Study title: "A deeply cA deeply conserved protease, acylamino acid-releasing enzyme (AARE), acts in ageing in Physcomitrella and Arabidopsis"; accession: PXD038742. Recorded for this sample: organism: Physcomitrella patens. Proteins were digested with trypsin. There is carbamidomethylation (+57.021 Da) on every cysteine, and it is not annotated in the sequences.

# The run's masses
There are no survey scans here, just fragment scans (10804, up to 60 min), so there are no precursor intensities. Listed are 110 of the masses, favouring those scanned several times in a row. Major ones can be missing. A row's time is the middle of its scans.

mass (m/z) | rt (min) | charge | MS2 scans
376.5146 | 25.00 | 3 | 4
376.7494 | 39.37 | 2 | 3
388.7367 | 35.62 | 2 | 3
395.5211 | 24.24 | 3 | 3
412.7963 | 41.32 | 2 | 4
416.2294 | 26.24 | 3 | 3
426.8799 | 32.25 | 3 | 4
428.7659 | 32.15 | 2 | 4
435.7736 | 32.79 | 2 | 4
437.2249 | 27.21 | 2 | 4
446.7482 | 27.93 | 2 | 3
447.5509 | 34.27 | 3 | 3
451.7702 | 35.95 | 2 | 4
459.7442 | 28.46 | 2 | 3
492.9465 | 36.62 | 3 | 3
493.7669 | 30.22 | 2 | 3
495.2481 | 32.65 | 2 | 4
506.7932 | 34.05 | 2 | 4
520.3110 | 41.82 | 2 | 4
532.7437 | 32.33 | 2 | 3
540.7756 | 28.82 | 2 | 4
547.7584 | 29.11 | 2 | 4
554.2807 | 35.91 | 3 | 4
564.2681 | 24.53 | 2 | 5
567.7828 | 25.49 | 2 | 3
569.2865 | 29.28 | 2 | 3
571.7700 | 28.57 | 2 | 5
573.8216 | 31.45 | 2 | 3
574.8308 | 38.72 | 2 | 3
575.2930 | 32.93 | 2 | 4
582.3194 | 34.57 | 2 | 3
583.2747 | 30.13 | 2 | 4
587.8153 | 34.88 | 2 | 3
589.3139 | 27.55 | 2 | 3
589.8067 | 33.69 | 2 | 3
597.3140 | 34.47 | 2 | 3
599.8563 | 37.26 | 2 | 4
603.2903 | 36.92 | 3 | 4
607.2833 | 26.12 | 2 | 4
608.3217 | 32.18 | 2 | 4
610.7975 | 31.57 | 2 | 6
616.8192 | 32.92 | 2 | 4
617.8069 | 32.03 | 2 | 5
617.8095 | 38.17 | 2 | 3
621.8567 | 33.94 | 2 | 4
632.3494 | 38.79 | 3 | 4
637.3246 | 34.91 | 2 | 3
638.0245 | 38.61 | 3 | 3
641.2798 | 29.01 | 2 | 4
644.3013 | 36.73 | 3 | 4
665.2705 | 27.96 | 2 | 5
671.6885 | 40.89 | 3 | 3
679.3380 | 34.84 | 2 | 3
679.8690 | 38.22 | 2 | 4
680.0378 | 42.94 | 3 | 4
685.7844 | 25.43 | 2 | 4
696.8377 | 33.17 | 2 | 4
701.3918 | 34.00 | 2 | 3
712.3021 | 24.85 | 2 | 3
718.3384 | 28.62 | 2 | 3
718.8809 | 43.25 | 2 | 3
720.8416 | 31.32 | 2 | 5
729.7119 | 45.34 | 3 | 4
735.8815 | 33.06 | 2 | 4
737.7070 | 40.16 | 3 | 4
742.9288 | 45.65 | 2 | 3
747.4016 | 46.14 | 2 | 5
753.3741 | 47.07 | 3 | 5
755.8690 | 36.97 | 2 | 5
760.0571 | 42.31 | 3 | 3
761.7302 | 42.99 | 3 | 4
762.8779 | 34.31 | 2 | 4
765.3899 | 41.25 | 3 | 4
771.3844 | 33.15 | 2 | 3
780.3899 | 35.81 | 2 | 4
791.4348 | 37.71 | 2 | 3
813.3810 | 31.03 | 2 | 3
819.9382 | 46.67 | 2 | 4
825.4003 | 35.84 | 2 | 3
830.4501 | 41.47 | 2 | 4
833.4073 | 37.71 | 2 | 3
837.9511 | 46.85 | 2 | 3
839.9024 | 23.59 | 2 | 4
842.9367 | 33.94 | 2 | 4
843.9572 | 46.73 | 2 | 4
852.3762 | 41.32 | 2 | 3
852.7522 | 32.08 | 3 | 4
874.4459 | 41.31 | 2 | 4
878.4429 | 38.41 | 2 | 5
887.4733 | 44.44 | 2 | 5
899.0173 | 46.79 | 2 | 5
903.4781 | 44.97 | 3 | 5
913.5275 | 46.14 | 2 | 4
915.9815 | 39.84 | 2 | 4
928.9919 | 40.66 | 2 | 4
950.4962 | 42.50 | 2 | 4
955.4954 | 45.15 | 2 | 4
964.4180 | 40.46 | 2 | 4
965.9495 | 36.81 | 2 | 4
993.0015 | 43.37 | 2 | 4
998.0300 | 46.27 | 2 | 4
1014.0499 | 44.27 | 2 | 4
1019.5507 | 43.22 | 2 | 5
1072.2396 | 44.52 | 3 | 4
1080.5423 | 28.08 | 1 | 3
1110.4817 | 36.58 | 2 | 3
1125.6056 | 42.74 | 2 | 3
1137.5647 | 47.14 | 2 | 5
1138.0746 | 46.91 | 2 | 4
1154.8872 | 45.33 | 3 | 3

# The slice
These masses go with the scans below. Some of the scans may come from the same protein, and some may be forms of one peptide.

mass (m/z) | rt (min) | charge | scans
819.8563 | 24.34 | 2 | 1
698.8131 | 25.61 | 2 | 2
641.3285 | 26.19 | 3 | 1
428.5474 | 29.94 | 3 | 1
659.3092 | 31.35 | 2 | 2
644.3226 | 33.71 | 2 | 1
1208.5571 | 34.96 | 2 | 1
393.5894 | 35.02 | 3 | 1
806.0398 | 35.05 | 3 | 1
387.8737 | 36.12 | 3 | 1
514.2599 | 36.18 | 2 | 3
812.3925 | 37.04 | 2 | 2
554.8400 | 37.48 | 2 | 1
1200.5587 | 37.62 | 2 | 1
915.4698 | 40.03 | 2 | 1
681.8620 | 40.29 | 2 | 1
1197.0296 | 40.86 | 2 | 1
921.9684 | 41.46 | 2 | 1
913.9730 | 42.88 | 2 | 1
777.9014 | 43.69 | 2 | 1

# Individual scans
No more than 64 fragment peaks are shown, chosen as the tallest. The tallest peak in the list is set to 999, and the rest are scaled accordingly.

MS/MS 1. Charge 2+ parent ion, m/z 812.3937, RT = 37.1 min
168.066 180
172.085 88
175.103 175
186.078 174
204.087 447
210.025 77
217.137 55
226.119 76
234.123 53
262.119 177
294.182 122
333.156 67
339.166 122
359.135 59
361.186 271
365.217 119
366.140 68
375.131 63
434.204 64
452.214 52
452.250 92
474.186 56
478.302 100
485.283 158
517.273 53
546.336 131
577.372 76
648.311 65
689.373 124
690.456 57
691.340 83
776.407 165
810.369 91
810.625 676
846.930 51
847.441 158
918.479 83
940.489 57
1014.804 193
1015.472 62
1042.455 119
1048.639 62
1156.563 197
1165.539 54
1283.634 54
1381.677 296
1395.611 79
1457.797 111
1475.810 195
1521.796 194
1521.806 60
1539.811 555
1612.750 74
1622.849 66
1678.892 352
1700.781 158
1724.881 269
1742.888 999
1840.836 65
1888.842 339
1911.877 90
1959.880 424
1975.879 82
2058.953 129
Assignments:
| m/z | ion |
|---|---|
| 517.27 | y4 |
| 691.34 | y11^2 |
| 940.49 | y7 |
| 1156.56 | y9 |
| 1381.68 | y11 |
Top hit: NGAPQSEYFLVENR
ID confidence: 90%
Other possibilities: none in contention
From: Peptidase M6-like domain-containing protein (LOC112292752, A9TDY7, Physcomitrium patens)

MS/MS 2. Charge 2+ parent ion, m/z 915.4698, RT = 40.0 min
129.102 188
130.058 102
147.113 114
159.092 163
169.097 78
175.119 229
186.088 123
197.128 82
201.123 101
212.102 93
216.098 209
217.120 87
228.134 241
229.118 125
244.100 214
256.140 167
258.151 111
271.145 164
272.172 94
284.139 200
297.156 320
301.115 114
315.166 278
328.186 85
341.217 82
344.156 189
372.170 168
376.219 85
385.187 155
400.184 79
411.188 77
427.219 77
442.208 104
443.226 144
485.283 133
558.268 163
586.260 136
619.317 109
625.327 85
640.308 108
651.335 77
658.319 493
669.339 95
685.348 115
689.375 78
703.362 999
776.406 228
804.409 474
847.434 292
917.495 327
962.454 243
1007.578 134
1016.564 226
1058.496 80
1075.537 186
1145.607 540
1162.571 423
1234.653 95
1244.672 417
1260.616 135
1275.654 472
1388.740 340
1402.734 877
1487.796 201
Assignments:
| m/z | ion |
|---|---|
| 129.10 | y1-H2O |
| 147.11 | y1 |
| 159.09 | immonium W |
| 301.12 | internal DQG |
| 315.17 | a3 |
| 328.19 | internal VEV |
| 376.22 | y3 |
| 400.18 | b4 |
| 558.27 | a5 |
| 586.26 | b5 |
| 685.35 | y6-H2O |
| 703.36 | y6 |
| 804.41 | y7 |
| 917.50 | y8 |
| 1016.56 | y9 |
| 1145.61 | y10 |
| 1244.67 | y11 |
Top hit: VDQGWVEVITPTETQK
ID confidence: 99%
Other possibilities: none in contention
From: Peptidase M6-like domain-containing protein (LOC112292752, A9TDY7, Physcomitrium patens)
Likely co-fragmented peptide: SQQVILSIDVESGNVSR (2+, m/z 915.98): y1 175.12, b2 216.10, b3 344.16, b4 443.23, y6 619.32, y9 962.45, y10 1075.54, y11 1162.57, y12 1275.65, y13 1388.74

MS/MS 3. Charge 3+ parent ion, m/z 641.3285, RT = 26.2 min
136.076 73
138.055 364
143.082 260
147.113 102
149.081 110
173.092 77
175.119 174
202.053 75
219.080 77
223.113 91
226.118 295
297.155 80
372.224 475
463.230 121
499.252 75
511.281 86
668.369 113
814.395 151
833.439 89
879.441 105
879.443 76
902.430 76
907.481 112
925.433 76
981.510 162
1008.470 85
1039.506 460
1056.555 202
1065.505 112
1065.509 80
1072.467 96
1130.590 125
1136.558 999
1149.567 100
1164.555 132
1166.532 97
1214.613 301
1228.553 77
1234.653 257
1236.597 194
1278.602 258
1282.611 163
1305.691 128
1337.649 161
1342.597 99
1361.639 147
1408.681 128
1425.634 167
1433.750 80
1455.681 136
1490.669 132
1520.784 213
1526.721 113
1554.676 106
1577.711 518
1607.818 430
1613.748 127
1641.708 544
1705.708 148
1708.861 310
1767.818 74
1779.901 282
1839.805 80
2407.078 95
Assignments:
| m/z | ion |
|---|---|
| 143.08 | b2 |
| 147.11 | y1 |
| 297.16 | b4-H2O |
| 372.22 | y3 |
| 668.37 | y6 |
| 879.44 | b18-H2O^2 |
| 981.51 | y9 |
| 1234.65 | y11 |
| 1236.60 | b13-H2O |
| 1305.69 | y12 |
| 1433.75 | y13 |
| 1520.78 | y14 |
| 1607.82 | y15 |
| 1708.86 | y16 |
| 1779.90 | y17 |
Top hit: AAATSSQAPRPSEPAQPQK
ID confidence: 99%
Other possibilities: none in contention
From: Replication factor C subunit 1 (LOC112275181, A0A2K1IP65, Physcomitrium patens)

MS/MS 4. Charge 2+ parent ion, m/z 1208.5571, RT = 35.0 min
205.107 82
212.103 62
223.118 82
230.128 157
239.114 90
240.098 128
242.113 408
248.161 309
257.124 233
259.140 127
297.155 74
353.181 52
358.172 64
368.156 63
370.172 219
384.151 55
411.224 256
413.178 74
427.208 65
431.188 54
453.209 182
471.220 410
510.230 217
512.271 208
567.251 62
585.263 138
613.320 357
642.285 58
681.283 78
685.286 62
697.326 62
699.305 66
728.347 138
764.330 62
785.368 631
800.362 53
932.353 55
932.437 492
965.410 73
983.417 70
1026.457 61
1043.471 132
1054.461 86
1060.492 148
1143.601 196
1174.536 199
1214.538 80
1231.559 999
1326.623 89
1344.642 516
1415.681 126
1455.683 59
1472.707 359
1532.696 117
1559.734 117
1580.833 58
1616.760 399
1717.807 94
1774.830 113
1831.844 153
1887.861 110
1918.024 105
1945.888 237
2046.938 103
Assignments:
| m/z | ion |
|---|---|
| 242.11 | b2 |
| 248.16 | y2 |
| 257.12 | internal QQ |
| 358.17 | internal QQT |
| 370.17 | b3 |
| 411.22 | y3 |
| 453.21 | b4-H2O |
| 471.22 | b4 |
| 510.23 | b5-H2O |
| 512.27 | y4 |
| 567.25 | b6-H2O |
| 585.26 | b6 |
| 613.32 | y5 |
| 642.29 | b7 |
| 699.31 | b8 |
| 728.35 | y6 |
| 785.37 | y7 |
| 932.44 | y8 |
| 983.42 | b12-H2O |
| 1043.47 | y9-NH3 |
| 1054.46 | b13-H2O |
| 1060.49 | y9 |
| 1174.54 | y10 |
| 1214.54 | y11-NH3 |
| 1231.56 | y11 |
| 1326.62 | y12-H2O |
| 1344.64 | y12 |
| 1415.68 | y13 |
| 1455.68 | y14-NH3 |
| 1472.71 | y14 |
| 1559.73 | y15 |
| 1616.76 | y16 |
| 1717.81 | y17 |
| 1774.83 | y18 |
| 1831.84 | y19 |
| 1945.89 | y21 |
| 2046.94 | y22 |
Top hit: (ac)-AQQTGGGGTGSGALGNQFGDTTYTK
ID confidence: 99%
Other possibilities: none in contention
From: RRM domain-containing protein (LOC112287837, A0A7I4A2A4, Physcomitrium patens)

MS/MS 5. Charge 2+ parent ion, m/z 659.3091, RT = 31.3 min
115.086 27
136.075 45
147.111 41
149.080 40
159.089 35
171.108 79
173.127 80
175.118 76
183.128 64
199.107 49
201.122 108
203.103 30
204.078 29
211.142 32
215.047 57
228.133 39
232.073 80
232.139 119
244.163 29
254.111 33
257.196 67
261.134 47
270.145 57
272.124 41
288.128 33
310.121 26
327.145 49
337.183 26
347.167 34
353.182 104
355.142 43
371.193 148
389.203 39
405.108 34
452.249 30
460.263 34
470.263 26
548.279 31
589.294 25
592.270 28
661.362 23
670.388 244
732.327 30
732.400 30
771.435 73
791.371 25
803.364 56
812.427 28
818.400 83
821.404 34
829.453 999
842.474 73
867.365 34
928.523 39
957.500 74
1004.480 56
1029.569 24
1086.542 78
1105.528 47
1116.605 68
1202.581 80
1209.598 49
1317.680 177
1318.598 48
Assignments:
| m/z | ion |
|---|---|
| 175.12 | y1 |
| 204.08 | a2 |
| 232.07 | b2 |
| 232.14 | y2 |
| 347.17 | y3 |
| 670.39 | y6 |
| 771.44 | y7 |
| 842.47 | y8 |
| 957.50 | y9 |
| 1086.54 | y10 |
Top hit: ACEDATPIIDGR
ID confidence: 99%
Other possibilities: none in contention
From: a variant or close relative of RRM domain-containing protein (LOC112287837, A0A7I4A2A4, Physcomitrium patens)

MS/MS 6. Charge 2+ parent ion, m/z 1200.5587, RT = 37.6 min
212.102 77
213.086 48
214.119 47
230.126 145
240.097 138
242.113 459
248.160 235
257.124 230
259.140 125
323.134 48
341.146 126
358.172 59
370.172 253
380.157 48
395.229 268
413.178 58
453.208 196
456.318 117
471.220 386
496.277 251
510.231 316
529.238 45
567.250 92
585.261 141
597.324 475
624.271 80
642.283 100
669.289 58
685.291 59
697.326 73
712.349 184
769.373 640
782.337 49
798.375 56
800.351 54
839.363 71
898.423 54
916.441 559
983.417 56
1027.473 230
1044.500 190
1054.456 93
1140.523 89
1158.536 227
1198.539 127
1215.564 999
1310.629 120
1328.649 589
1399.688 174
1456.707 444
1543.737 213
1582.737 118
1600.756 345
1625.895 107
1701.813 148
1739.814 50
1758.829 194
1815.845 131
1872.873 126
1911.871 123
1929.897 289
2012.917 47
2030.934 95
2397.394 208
Assignments:
| m/z | ion |
|---|---|
| 214.12 | a2 |
| 242.11 | b2 |
| 248.16 | y2 |
| 257.12 | internal QQ |
| 358.17 | internal QQT |
| 370.17 | b3 |
| 395.23 | y3 |
| 453.21 | b4-H2O |
| 471.22 | b4 |
| 496.28 | y4 |
| 510.23 | b5-H2O |
| 567.25 | b6-H2O |
| 585.26 | b6 |
| 597.32 | y5 |
| 624.27 | b7-H2O |
| 642.28 | b7 |
| 712.35 | y6 |
| 769.37 | y7 |
| 782.34 | b9-H2O |
| 800.35 | b9 |
| 839.36 | b10-H2O |
| 898.42 | y8-H2O |
| 916.44 | y8 |
| 983.42 | b12-H2O |
| 1027.47 | y9-NH3 |
| 1044.50 | y9 |
| 1054.46 | b13-H2O |
| 1140.52 | y10-H2O |
| 1158.54 | y10 |
| 1198.54 | y11-NH3 |
| 1215.56 | y11 |
| 1310.63 | y12-H2O |
| 1328.65 | y12 |
| 1399.69 | y13 |
| 1456.71 | y14 |
| 1543.74 | y15 |
| 1582.74 | y16-H2O |
| 1600.76 | y16 |
| 1701.81 | y17 |
| 1758.83 | y18 |
| 1815.85 | y19 |
| 1872.87 | y20 |
| 1911.87 | y21-H2O |
| 1929.90 | y21 |
| 2012.92 | y22-H2O |
| 2030.93 | y22 |
Top hit: (ac)-AQQTGGGGTGSGALGNQFGDTTFTK
ID confidence: 99%
Other possibilities: none in contention
From: a variant or close relative of RRM domain-containing protein (LOC112287837, A0A7I4A2A4, Physcomitrium patens)

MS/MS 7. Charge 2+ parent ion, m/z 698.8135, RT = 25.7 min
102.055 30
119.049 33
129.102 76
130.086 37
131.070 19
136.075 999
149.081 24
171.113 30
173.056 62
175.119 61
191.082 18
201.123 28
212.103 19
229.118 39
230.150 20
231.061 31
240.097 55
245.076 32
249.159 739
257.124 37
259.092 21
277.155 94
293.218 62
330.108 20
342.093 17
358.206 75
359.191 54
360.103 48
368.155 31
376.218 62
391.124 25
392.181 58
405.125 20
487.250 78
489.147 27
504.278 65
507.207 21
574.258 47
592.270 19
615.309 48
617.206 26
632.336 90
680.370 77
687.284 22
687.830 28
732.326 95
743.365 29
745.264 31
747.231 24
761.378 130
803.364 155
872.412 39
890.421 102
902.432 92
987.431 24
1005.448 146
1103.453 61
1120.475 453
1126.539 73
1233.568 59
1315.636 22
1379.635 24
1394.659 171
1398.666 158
Assignments:
| m/z | ion |
|---|---|
| 102.06 | immonium E |
| 129.10 | y1-H2O |
| 130.09 | y1-NH3 |
| 136.08 | immonium Y |
| 201.12 | internal LD-CO |
| 229.12 | internal LD |
| 230.15 | y2-H2O |
| 231.06 | internal DD |
| 245.08 | internal DE |
| 249.16 | a2 |
| 257.12 | internal QQ |
| 259.09 | internal EE |
| 277.16 | b2 |
| 342.09 | internal DDE-H2O |
| 358.21 | y3-H2O |
| 359.19 | y3-NH3 |
| 360.10 | internal DDE |
| 376.22 | y3 |
| 392.18 | b3 |
| 487.25 | y4-NH3 |
| 489.15 | internal DDEE |
| 504.28 | y4 |
| 507.21 | b4 |
| 615.31 | y5-NH3 |
| 632.34 | y5 |
| 743.37 | y6-H2O |
| 761.38 | y6 |
| 872.41 | y7-H2O |
| 890.42 | y7 |
| 987.43 | y8-H2O |
| 1005.45 | y8 |
| 1103.45 | y9-NH3 |
| 1120.48 | y9 |
| 1233.57 | y10 |
Top hit: YLDDEEQQQTK
ID confidence: 99%
Other possibilities: none in contention
From: Uncharacterized protein (LOC112276646, A0A2K1IFE8, Physcomitrium patens)

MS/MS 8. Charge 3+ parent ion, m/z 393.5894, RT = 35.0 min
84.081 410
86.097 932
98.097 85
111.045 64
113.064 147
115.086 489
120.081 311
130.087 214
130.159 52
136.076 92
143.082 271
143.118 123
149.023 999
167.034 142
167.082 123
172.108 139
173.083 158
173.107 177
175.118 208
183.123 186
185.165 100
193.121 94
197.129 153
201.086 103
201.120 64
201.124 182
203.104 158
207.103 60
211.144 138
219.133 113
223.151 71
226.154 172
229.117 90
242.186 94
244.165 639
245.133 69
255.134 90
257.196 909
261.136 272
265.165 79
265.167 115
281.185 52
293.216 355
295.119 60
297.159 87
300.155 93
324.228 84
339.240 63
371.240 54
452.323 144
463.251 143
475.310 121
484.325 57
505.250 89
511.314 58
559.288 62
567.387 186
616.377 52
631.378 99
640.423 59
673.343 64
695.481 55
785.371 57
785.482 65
Assignments:
| m/z | ion |
|---|---|
| 84.08 | immonium K-NH3 |
| 86.10 | immonium L/I |
| 115.09 | a2 |
| 130.09 | y1-NH3 |
| 143.08 | b2 |
| 226.15 | y2-H2O |
| 244.17 | y2 |
| 300.16 | internal AEV |
| 324.23 | internal PII |
| 339.24 | y3-H2O |
| 452.32 | y4-H2O |
| 567.39 | y5 |
| 695.48 | y6 |
Top hit: AAEVIKPIIPK
ID confidence: 90%
Other possibilities: none in contention
From: Replication factor C subunit 1 (LOC112275181, A0A2K1IP65, Physcomitrium patens)

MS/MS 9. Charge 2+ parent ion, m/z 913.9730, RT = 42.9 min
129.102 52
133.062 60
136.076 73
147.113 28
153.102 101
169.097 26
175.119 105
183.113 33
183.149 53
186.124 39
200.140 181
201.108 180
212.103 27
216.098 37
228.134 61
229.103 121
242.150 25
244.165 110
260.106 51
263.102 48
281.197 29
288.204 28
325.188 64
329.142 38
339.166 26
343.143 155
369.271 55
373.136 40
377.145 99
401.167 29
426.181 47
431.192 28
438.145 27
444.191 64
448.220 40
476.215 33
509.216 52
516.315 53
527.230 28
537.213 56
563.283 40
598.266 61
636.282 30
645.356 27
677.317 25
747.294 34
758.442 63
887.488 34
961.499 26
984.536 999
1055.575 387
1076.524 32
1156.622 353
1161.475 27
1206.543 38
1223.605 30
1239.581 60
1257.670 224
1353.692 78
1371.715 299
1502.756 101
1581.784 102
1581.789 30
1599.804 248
Assignments:
| m/z | ion |
|---|---|
| 169.10 | internal AP |
| 175.12 | y1 |
| 200.14 | a2 |
| 201.11 | internal PM-CO |
| 216.10 | internal NT |
| 228.13 | b2 |
| 229.10 | internal PM |
| 288.20 | y2 |
| 325.19 | b3 |
| 343.14 | internal PMN |
| 444.19 | internal PMNT |
| 516.32 | y4 |
| 645.36 | y5 |
| 758.44 | y6 |
| 887.49 | y7 |
| 984.54 | y8 |
| 1055.58 | y9 |
| 1156.62 | y10 |
| 1257.67 | y11 |
| 1353.69 | y12-H2O |
| 1371.72 | y12 |
| 1502.76 | y13 |
| 1581.79 | y14-H2O |
| 1599.80 | y14 |
Top hit: NLPMNTTAPELEEVLR
ID confidence: 99%
Other possibilities: none in contention
From: a variant or close relative of Uncharacterized protein (LOC112276646, A0A2K1IFE8, Physcomitrium patens)

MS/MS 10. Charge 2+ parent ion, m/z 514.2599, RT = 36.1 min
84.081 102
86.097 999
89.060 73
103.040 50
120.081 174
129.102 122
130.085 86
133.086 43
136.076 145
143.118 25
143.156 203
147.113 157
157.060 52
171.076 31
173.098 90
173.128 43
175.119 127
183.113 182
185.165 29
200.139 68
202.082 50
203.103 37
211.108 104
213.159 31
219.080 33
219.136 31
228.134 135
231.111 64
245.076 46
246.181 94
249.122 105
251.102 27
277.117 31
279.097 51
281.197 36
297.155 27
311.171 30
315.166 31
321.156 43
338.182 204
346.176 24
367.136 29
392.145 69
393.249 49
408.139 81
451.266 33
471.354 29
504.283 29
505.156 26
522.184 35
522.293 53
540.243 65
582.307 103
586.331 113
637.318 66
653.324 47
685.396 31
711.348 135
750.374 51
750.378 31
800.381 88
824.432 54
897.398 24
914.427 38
Assignments:
| m/z | ion |
|---|---|
| 84.08 | immonium K-NH3 |
| 86.10 | immonium L/I |
| 120.08 | immonium F |
| 129.10 | y1-H2O |
| 130.09 | y1-NH3 |
| 136.08 | immonium Y |
| 147.11 | y1 |
| 200.14 | a2 |
| 211.11 | b2-NH3 |
| 228.13 | b2 |
| 246.18 | y2 |
| 408.14 | internal EYD |
| 800.38 | y6 |
Top hit: NIFEYDVK
ID confidence: 70%
Other possibilities: none in contention
From: Uncharacterized protein (A0A7I4F878, Physcomitrium patens), if the peptide is right

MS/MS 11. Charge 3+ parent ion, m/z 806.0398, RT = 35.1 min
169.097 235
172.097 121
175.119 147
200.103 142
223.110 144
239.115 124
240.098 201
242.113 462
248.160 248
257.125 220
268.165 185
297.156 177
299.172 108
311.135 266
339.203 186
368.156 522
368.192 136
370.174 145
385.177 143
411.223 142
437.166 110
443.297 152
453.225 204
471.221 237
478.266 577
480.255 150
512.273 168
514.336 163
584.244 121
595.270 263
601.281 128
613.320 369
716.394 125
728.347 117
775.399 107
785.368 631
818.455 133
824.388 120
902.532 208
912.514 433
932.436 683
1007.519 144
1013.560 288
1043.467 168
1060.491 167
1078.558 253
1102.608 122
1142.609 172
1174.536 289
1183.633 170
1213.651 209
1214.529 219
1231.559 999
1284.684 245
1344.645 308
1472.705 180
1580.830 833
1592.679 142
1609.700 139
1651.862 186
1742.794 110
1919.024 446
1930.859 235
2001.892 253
The same neutral mass as scan 4, in a different charge state and at about the same time. The peaks in common include scan 4's y6, y7, y8, y9, y10, y11, y12 and y14.
Assignments:
| m/z | ion |
|---|---|
| 242.11 | b2 |
| 248.16 | y2 |
| 299.17 | internal GALG |
| 370.17 | b3 |
| 411.22 | y3 |
| 471.22 | b4 |
| 512.27 | y4 |
| 613.32 | y5 |
| 728.35 | y6 |
| 785.37 | y7 |
| 932.44 | y8 |
| 1043.47 | y9-NH3 |
| 1060.49 | y9 |
| 1174.54 | y10 |
| 1214.53 | y11-NH3 |
| 1231.56 | y11 |
| 1344.65 | y12 |
| 1472.71 | y14 |
Top hit: (ac)-AQQTGGGGTGSGALGNQFGDTTYTK
ID confidence: 99%
Other possibilities: none in contention
From: RRM domain-containing protein (LOC112287837, A0A7I4A2A4, Physcomitrium patens)

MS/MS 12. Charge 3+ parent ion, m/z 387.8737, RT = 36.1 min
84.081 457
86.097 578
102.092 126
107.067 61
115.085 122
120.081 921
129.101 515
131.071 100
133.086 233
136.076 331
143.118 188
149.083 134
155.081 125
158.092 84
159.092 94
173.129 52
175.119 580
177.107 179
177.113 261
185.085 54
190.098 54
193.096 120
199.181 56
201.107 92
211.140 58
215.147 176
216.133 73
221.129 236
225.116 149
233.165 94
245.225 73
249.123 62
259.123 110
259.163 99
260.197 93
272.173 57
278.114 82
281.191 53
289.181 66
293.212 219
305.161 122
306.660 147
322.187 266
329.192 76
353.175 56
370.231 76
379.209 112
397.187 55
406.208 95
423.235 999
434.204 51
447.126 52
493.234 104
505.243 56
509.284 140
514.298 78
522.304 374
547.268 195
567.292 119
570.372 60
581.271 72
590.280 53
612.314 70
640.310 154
Assignments:
| m/z | ion |
|---|---|
| 84.08 | immonium K-NH3 |
| 120.08 | immonium F |
| 136.08 | immonium Y |
| 158.09 | y1-NH3 |
| 175.12 | y1 |
| 216.13 | b2 |
| 278.11 | internal GYG |
| 305.16 | y2-NH3 |
| 322.19 | y2 |
| 406.21 | y3-NH3 |
| 423.24 | y3 |
| 493.23 | b5 |
| 522.30 | y4 |
| 612.31 | a6 |
| 640.31 | b6 |
Top hit: SKGYGFVTFR
ID confidence: 99%
Other possibilities: none in contention
From: RRM domain-containing protein (LOC112287837, A0A7I4A2A4, Physcomitrium patens)

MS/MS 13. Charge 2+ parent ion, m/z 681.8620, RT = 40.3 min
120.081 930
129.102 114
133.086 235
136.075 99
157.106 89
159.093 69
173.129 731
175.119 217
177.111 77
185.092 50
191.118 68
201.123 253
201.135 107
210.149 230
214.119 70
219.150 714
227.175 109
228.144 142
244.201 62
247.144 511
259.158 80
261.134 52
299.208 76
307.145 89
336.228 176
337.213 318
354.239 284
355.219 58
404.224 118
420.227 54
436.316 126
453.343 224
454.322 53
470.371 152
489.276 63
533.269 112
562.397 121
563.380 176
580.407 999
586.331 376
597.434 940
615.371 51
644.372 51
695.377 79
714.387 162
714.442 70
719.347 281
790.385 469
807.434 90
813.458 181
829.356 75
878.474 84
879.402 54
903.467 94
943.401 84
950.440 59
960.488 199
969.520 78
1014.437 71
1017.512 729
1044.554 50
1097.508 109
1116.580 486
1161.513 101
Assignments:
| m/z | ion |
|---|---|
| 120.08 | immonium F |
| 159.09 | immonium W |
| 175.12 | y1 |
| 214.12 | internal VGG |
| 219.15 | a2 |
| 247.14 | b2 |
| 404.22 | y3 |
| 533.27 | y4 |
| 644.37 | b7 |
| 719.35 | y5 |
| 790.39 | y6 |
| 903.47 | y7 |
| 960.49 | y8 |
| 1017.51 | y9 |
| 1116.58 | y10 |
Top hit: VFVGGLAWETQR
ID confidence: 99%
Other possibilities: none in contention
From: RRM domain-containing protein (LOC112287837, A0A7I4A2A4, Physcomitrium patens)

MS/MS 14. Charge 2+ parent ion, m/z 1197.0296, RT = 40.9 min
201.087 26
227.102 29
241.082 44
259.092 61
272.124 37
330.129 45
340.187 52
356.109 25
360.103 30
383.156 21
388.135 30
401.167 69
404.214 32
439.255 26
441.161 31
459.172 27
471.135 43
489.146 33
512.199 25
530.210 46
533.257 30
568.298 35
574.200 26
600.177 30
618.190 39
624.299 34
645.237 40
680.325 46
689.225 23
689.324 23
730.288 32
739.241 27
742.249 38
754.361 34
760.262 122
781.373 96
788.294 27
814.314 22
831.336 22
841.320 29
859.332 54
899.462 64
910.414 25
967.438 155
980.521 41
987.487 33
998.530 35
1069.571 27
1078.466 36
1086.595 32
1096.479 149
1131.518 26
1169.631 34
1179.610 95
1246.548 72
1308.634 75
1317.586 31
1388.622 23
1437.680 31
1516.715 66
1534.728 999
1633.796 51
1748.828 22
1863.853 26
Assignments:
| m/z | ion |
|---|---|
| 201.09 | internal AE |
| 227.10 | internal PE |
| 241.08 | internal EE-H2O |
| 259.09 | internal EE |
| 272.12 | b3 |
| 330.13 | internal AEE |
| 340.19 | internal PEL |
| 360.10 | internal EDD |
| 383.16 | b4-H2O |
| 388.14 | internal EEE |
| 401.17 | b4 |
| 404.21 | y4 |
| 439.26 | internal VPEL |
| 459.17 | internal AEEE |
| 489.15 | internal EEDD |
| 512.20 | b5-H2O |
| 530.21 | b5 |
| 533.26 | y5 |
| 568.30 | internal PELVE |
| 645.24 | b6 |
| 680.33 | y6 |
| 742.25 | b7-H2O |
| 760.26 | b7 |
| 781.37 | y7 |
| 831.34 | a8 |
| 841.32 | b8-H2O |
| 859.33 | b8 |
| 910.41 | y8 |
| 967.44 | y9 |
| 1078.47 | y10-H2O |
| 1096.48 | y10 |
| 1308.63 | y12 |
| 1437.68 | y13 |
| 1516.72 | y14-H2O |
| 1534.73 | y14 |
| 1633.80 | y15 |
| 1748.83 | y16 |
| 1863.85 | y17 |
Top hit: AAEEEDDVPELVEGETFEDAAK
ID confidence: 99%
Other possibilities: none in contention
From: Nascent polypeptide-associated complex subunit beta (LOC112292623, A0A2K1JDJ4, Physcomitrium patens)

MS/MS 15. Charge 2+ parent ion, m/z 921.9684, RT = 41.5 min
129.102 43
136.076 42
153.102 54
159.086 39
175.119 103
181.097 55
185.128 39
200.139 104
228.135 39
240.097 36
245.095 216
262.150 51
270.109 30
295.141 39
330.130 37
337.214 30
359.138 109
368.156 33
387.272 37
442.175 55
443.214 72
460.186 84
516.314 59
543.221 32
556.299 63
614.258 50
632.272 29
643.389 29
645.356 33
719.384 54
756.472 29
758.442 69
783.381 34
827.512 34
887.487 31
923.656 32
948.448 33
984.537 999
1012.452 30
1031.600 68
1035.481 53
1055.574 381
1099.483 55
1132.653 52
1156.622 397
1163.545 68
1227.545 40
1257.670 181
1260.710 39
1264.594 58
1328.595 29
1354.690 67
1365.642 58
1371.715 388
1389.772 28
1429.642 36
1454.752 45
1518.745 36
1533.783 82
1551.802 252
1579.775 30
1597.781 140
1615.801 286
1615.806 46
Against scan 9, this peptide measures about 15.99 Da heavier. Recurring here: scan 9's y5, y6, y7, y8, y9, y10, y11 and y12. Shifted by that mass: scan 9's y13 to 1518.75, y14 to 1615.80.
Assignments:
| m/z | ion |
|---|---|
| 175.12 | y1 |
| 200.14 | a2 |
| 228.14 | b2 |
| 245.10 | internal PM(ox) |
| 359.14 | internal PM(ox)N |
| 387.27 | y3 |
| 460.19 | internal PM(ox)NT |
| 516.31 | y4 |
| 632.27 | internal PM(ox)NTTA |
| 645.36 | y5 |
| 758.44 | y6 |
| 887.49 | y7 |
| 984.54 | y8 |
| 1055.57 | y9 |
| 1156.62 | y10 |
| 1257.67 | y11 |
| 1354.69 | y12-NH3 |
| 1371.72 | y12 |
| 1454.75 | y13-CH4SO |
| 1518.75 | y13 |
| 1551.80 | y14-CH4SO |
| 1597.78 | y14-H2O |
| 1615.80 | y14 |
Top hit: NLPM(ox)NTTAPELEEVLR
ID confidence: 99%
Other possibilities: none in contention
From: a variant or close relative of Uncharacterized protein (LOC112276646, A0A2K1IFE8, Physcomitrium patens)

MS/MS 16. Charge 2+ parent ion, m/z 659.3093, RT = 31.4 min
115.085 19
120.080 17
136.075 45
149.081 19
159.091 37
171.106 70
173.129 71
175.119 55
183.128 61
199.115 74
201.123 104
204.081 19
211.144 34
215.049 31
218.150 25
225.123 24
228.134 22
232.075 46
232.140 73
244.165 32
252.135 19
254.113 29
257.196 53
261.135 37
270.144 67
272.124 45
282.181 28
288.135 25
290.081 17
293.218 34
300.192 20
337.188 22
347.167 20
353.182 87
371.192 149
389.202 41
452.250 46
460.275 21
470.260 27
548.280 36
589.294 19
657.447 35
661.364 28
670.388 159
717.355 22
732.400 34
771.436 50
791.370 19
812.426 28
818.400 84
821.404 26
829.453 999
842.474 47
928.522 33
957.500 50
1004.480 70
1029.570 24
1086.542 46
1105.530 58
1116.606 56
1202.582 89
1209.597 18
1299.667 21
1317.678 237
The same precursor as scan 5 and at about the same time. The peaks in common include that scan's y1, y2, y3, y6, y7, y8, y9 and y10.
Assignments:
| m/z | ion |
|---|---|
| 175.12 | y1 |
| 204.08 | a2 |
| 232.08 | b2 |
| 232.14 | y2 |
| 347.17 | y3 |
| 670.39 | y6 |
| 771.44 | y7 |
| 842.47 | y8 |
| 957.50 | y9 |
| 1086.54 | y10 |
Top hit: ACEDATPIIDGR
ID confidence: 90%
Other possibilities: none in contention
From: a variant or close relative of RRM domain-containing protein (LOC112287837, A0A7I4A2A4, Physcomitrium patens)

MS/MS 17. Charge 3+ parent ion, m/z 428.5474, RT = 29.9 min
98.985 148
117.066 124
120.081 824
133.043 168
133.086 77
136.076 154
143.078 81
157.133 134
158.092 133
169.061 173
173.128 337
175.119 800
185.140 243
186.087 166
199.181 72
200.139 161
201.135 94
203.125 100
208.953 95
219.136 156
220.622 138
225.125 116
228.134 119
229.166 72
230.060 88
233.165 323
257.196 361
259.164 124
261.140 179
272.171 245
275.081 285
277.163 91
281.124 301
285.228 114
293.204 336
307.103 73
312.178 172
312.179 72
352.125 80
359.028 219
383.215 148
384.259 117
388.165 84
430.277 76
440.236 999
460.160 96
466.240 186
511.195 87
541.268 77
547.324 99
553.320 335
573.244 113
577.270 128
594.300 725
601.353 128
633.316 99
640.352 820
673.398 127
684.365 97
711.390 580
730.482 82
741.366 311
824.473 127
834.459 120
Assignments:
| m/z | ion |
|---|---|
| 133.04 | immonium C(cam) |
| 158.09 | a2 |
| 169.06 | b2-NH3 |
| 175.12 | y1 |
| 186.09 | b2 |
| 220.62 | y4^2 |
| 277.16 | y5^2 |
| 312.18 | y2 |
| 383.22 | y3 |
| 388.17 | internal CNL |
| 440.24 | y4 |
| 460.16 | b4 |
| 541.27 | y10-NH3^2 |
| 553.32 | y5 |
| 573.24 | b5 |
| 640.35 | y6 |
| 711.39 | y7 |
| 824.47 | y8 |
Top hit: ANCNLASLGAHR
ID confidence: 99%
Other possibilities: none in contention
From: RRM domain-containing protein (LOC112287837, A0A7I4A2A4, Physcomitrium patens)

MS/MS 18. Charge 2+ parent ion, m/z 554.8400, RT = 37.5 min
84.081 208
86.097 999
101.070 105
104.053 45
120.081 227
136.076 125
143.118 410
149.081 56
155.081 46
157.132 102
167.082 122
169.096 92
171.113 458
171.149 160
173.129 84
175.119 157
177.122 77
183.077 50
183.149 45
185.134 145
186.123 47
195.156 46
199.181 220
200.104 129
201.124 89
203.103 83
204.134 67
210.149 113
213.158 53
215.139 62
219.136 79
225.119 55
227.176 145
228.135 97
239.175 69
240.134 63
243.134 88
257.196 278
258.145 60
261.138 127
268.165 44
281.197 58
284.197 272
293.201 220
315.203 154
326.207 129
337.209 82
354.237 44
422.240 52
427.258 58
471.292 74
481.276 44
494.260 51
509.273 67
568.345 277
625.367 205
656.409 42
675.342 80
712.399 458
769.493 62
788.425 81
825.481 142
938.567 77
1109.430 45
Assignments:
| m/z | ion |
|---|---|
| 84.08 | immonium K-NH3 |
| 86.10 | immonium L/I |
| 143.12 | a2 |
| 155.08 | internal GP |
| 171.11 | b2 |
| 173.13 | internal LS-CO |
| 186.12 | y2-H2O |
| 199.18 | internal LL-CO |
| 201.12 | internal LS |
| 204.13 | y2 |
| 213.16 | internal VL |
| 227.18 | internal LL |
| 228.14 | internal GIG |
| 240.13 | internal LSG-H2O |
| 258.15 | internal LSG |
| 268.17 | internal PGI |
| 284.20 | b3 |
| 422.24 | internal PPGIG |
| 471.29 | y5 |
| 568.35 | y6 |
| 625.37 | y7 |
| 712.40 | y8 |
| 825.48 | y9 |
| 938.57 | y10 |
Top hit: AVLLSGPPGIGK
ID confidence: 99%
Other possibilities: none in contention
From: Replication factor C subunit 1 (LOC112275181, A0A2K1IP65, Physcomitrium patens)

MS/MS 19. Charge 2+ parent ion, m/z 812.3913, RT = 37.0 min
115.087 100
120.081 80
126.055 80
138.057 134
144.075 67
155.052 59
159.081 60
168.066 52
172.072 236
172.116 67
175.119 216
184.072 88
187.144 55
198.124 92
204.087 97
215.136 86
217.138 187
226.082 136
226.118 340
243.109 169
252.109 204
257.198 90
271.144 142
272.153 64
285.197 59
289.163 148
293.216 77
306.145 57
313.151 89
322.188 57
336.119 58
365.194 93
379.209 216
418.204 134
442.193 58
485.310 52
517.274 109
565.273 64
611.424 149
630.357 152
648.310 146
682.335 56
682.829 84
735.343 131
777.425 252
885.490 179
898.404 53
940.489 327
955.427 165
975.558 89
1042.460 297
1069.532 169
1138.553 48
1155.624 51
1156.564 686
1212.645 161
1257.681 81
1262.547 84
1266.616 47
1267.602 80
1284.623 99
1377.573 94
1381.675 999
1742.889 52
The same precursor as scan 1 and at about the same time. Shared peaks include scan 1's y4, y7, y9 and y11.
Assignments:
| m/z | ion |
|---|---|
| 120.08 | immonium F |
| 144.08 | a2 |
| 172.07 | b2 |
| 175.12 | y1 |
| 198.12 | internal PQ-CO |
| 226.08 | b3-NH3 |
| 226.12 | internal PQ |
| 243.11 | b3 |
| 289.16 | y2 |
| 313.15 | internal PQS |
| 418.20 | y3 |
| 442.19 | internal PQSE |
| 517.27 | y4 |
| 630.36 | y5 |
| 682.34 | y11-H2O^2 |
| 682.83 | y11-NH3^2 |
| 777.43 | y6 |
| 940.49 | y7 |
| 1069.53 | y8 |
| 1138.55 | y9-H2O |
| 1156.56 | y9 |
| 1266.62 | y10-H2O |
| 1267.60 | y10-NH3 |
| 1284.62 | y10 |
| 1381.68 | y11 |
Top hit: NGAPQSEYFLVENR
ID confidence: 99%
Other possibilities: none in contention
From: Peptidase M6-like domain-containing protein (LOC112292752, A9TDY7, Physcomitrium patens)

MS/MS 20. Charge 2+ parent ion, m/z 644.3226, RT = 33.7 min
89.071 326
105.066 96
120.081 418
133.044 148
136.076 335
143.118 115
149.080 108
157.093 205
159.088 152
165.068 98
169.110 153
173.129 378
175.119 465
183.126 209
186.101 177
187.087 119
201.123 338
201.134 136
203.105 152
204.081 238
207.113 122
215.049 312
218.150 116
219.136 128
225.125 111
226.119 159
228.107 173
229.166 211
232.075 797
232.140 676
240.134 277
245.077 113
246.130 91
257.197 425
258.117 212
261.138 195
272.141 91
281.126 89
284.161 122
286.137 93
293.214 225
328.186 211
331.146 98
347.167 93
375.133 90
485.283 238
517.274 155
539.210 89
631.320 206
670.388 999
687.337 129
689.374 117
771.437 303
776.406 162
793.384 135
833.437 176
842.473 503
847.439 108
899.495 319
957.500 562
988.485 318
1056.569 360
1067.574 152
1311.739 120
Assignments:
| m/z | ion |
|---|---|
| 133.04 | immonium C(cam) |
| 175.12 | y1 |
| 204.08 | a2 |
| 232.08 | b2 |
| 232.14 | y2 |
| 286.14 | internal VDA |
| 331.15 | b3 |
| 347.17 | y3 |
| 375.13 | internal CVD |
| 670.39 | y6 |
| 771.44 | y7 |
| 842.47 | y8 |
| 957.50 | y9 |
| 1056.57 | y10 |
Top hit: ACVDATPIIDGR
ID confidence: 99%
Other possibilities: none in contention
From: RRM domain-containing protein (LOC112287837, A0A7I4A2A4, Physcomitrium patens)

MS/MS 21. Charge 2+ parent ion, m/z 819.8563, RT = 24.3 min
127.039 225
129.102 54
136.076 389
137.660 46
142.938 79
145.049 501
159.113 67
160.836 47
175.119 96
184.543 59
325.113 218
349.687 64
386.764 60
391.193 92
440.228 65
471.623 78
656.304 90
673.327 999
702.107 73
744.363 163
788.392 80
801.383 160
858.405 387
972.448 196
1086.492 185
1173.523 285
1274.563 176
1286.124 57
Assignments:
| m/z | ion |
|---|---|
| 136.08 | immonium Y |
| 175.12 | y1 |
| 391.19 | y3 |
| 656.30 | y6-NH3 |
| 673.33 | y6 |
| 744.36 | y7 |
| 801.38 | y8 |
| 858.41 | y9 |
| 972.45 | y10 |
| 1086.49 | y11 |
| 1173.52 | y12 |
| 1274.56 | y13 |
Top hit: GGYSTSNNGGAPANSER
ID confidence: 99%
Other possibilities: none in contention
From: Uncharacterized protein (LOC112276646, A0A2K1IFE8, Physcomitrium patens)

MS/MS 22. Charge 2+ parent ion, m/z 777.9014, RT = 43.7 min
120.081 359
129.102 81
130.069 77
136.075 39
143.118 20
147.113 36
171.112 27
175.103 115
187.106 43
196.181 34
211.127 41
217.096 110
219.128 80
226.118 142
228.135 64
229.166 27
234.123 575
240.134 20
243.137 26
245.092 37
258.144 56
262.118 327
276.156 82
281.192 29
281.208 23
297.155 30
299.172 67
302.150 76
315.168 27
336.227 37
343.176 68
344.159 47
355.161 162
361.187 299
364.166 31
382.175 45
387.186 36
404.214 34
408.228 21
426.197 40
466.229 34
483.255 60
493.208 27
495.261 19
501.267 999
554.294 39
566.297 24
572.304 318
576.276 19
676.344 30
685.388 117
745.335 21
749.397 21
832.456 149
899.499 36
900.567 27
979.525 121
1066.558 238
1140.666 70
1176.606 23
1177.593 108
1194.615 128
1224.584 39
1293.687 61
Assignments:
| m/z | ion |
|---|---|
| 120.08 | immonium F |
| 129.10 | y1-H2O |
| 147.11 | y1 |
| 226.12 | internal PQ |
| 228.14 | internal VQ |
| 234.12 | a2 |
| 245.09 | b2-NH3 |
| 258.14 | y2-H2O |
| 262.12 | b2 |
| 276.16 | y2 |
| 297.16 | internal APQ |
| 315.17 | internal VQS |
| 343.18 | b3-H2O |
| 344.16 | b3-NH3 |
| 355.16 | internal PQE |
| 361.19 | b3 |
| 364.17 | internal SFF-H2O |
| 382.18 | internal SFF |
| 387.19 | y3-NH3 |
| 404.21 | y3 |
| 408.23 | internal FFL |
| 426.20 | internal APQE |
| 483.26 | y4-H2O |
| 495.26 | internal SFFL |
| 501.27 | y4 |
| 554.29 | y5-H2O |
| 572.30 | y5 |
| 576.28 | b5 |
| 685.39 | y6 |
| 832.46 | y7 |
| 979.53 | y8 |
| 1066.56 | y9 |
| 1176.61 | y10-H2O |
| 1177.59 | y10-NH3 |
| 1194.62 | y10 |
| 1293.69 | y11 |
Top hit: NFVQSFFLAPQEK
ID confidence: 99%
Other possibilities: none in contention
From: Uncharacterized protein (LOC112276646, A0A2K1IFE8, Physcomitrium patens)

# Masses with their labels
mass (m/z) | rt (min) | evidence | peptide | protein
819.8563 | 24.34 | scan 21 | GGYSTSNNGGAPANSER | Uncharacterized protein (A0A2K1IFE8)
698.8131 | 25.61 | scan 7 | YLDDEEQQQTK | Uncharacterized protein (A0A2K1IFE8)
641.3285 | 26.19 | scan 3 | AAATSSQAPRPSEPAQPQK | Replication factor C subunit 1 (A0A2K1IP65)
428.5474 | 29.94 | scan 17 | ANCNLASLGAHR | RRM domain-containing protein (A0A7I4A2A4)
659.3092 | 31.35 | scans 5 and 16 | ACEDATPIIDGR | a variant or close relative of RRM domain-containing protein (A0A7I4A2A4)
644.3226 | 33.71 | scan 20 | ACVDATPIIDGR | RRM domain-containing protein (A0A7I4A2A4)
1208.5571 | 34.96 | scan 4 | (ac)-AQQTGGGGTGSGALGNQFGDTTYTK | RRM domain-containing protein (A0A7I4A2A4)
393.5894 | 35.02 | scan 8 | AAEVIKPIIPK | Replication factor C subunit 1 (A0A2K1IP65)
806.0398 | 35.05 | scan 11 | (ac)-AQQTGGGGTGSGALGNQFGDTTYTK | RRM domain-containing protein (A0A7I4A2A4)
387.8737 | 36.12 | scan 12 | SKGYGFVTFR | RRM domain-containing protein (A0A7I4A2A4)
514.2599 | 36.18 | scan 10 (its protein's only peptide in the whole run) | NIFEYDVK (uncertain) | Uncharacterized protein (A0A7I4F878), if the peptide is right (rests on one peptide)
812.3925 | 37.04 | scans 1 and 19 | NGAPQSEYFLVENR | Peptidase M6-like domain-containing protein (A9TDY7)
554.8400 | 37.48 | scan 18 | AVLLSGPPGIGK | Replication factor C subunit 1 (A0A2K1IP65)
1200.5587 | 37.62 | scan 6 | (ac)-AQQTGGGGTGSGALGNQFGDTTFTK | a variant or close relative of RRM domain-containing protein (A0A7I4A2A4)
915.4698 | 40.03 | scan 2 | VDQGWVEVITPTETQK | Peptidase M6-like domain-containing protein (A9TDY7)
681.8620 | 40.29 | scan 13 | VFVGGLAWETQR | RRM domain-containing protein (A0A7I4A2A4)
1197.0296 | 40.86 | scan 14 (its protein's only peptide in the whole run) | AAEEEDDVPELVEGETFEDAAK | Nascent polypeptide-associated complex subunit beta (A0A2K1JDJ4) (rests on one peptide)
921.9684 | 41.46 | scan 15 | NLPM(ox)NTTAPELEEVLR | a variant or close relative of Uncharacterized protein (A0A2K1IFE8)
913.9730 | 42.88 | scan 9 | NLPMNTTAPELEEVLR | a variant or close relative of Uncharacterized protein (A0A2K1IFE8)
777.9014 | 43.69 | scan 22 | NFVQSFFLAPQEK | Uncharacterized protein (A0A2K1IFE8)

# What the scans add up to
- Scans 1, 2 and 19: 2 peptides of Peptidase M6-like domain-containing protein (LOC112292752, A9TDY7, Physcomitrium patens). These scans cover residues 303-318 and 336-349 of its 471 residues.
- Scans 3, 8 and 18: 3 peptides of Replication factor C subunit 1 (LOC112275181, A0A2K1IP65, Physcomitrium patens). These scans cover residues 317-346 and 429-440 of its 992 residues.
- Scans 4, 5, 6, 11, 12, 13, 16, 17 and 20: 7 peptides of RRM domain-containing protein (LOC112287837, A0A7I4A2A4, Physcomitrium patens) or of its close relatives.
- Scans 7, 9, 15, 21 and 22: 4 peptides of Uncharacterized protein (LOC112276646, A0A2K1IFE8, Physcomitrium patens) or of its close relatives.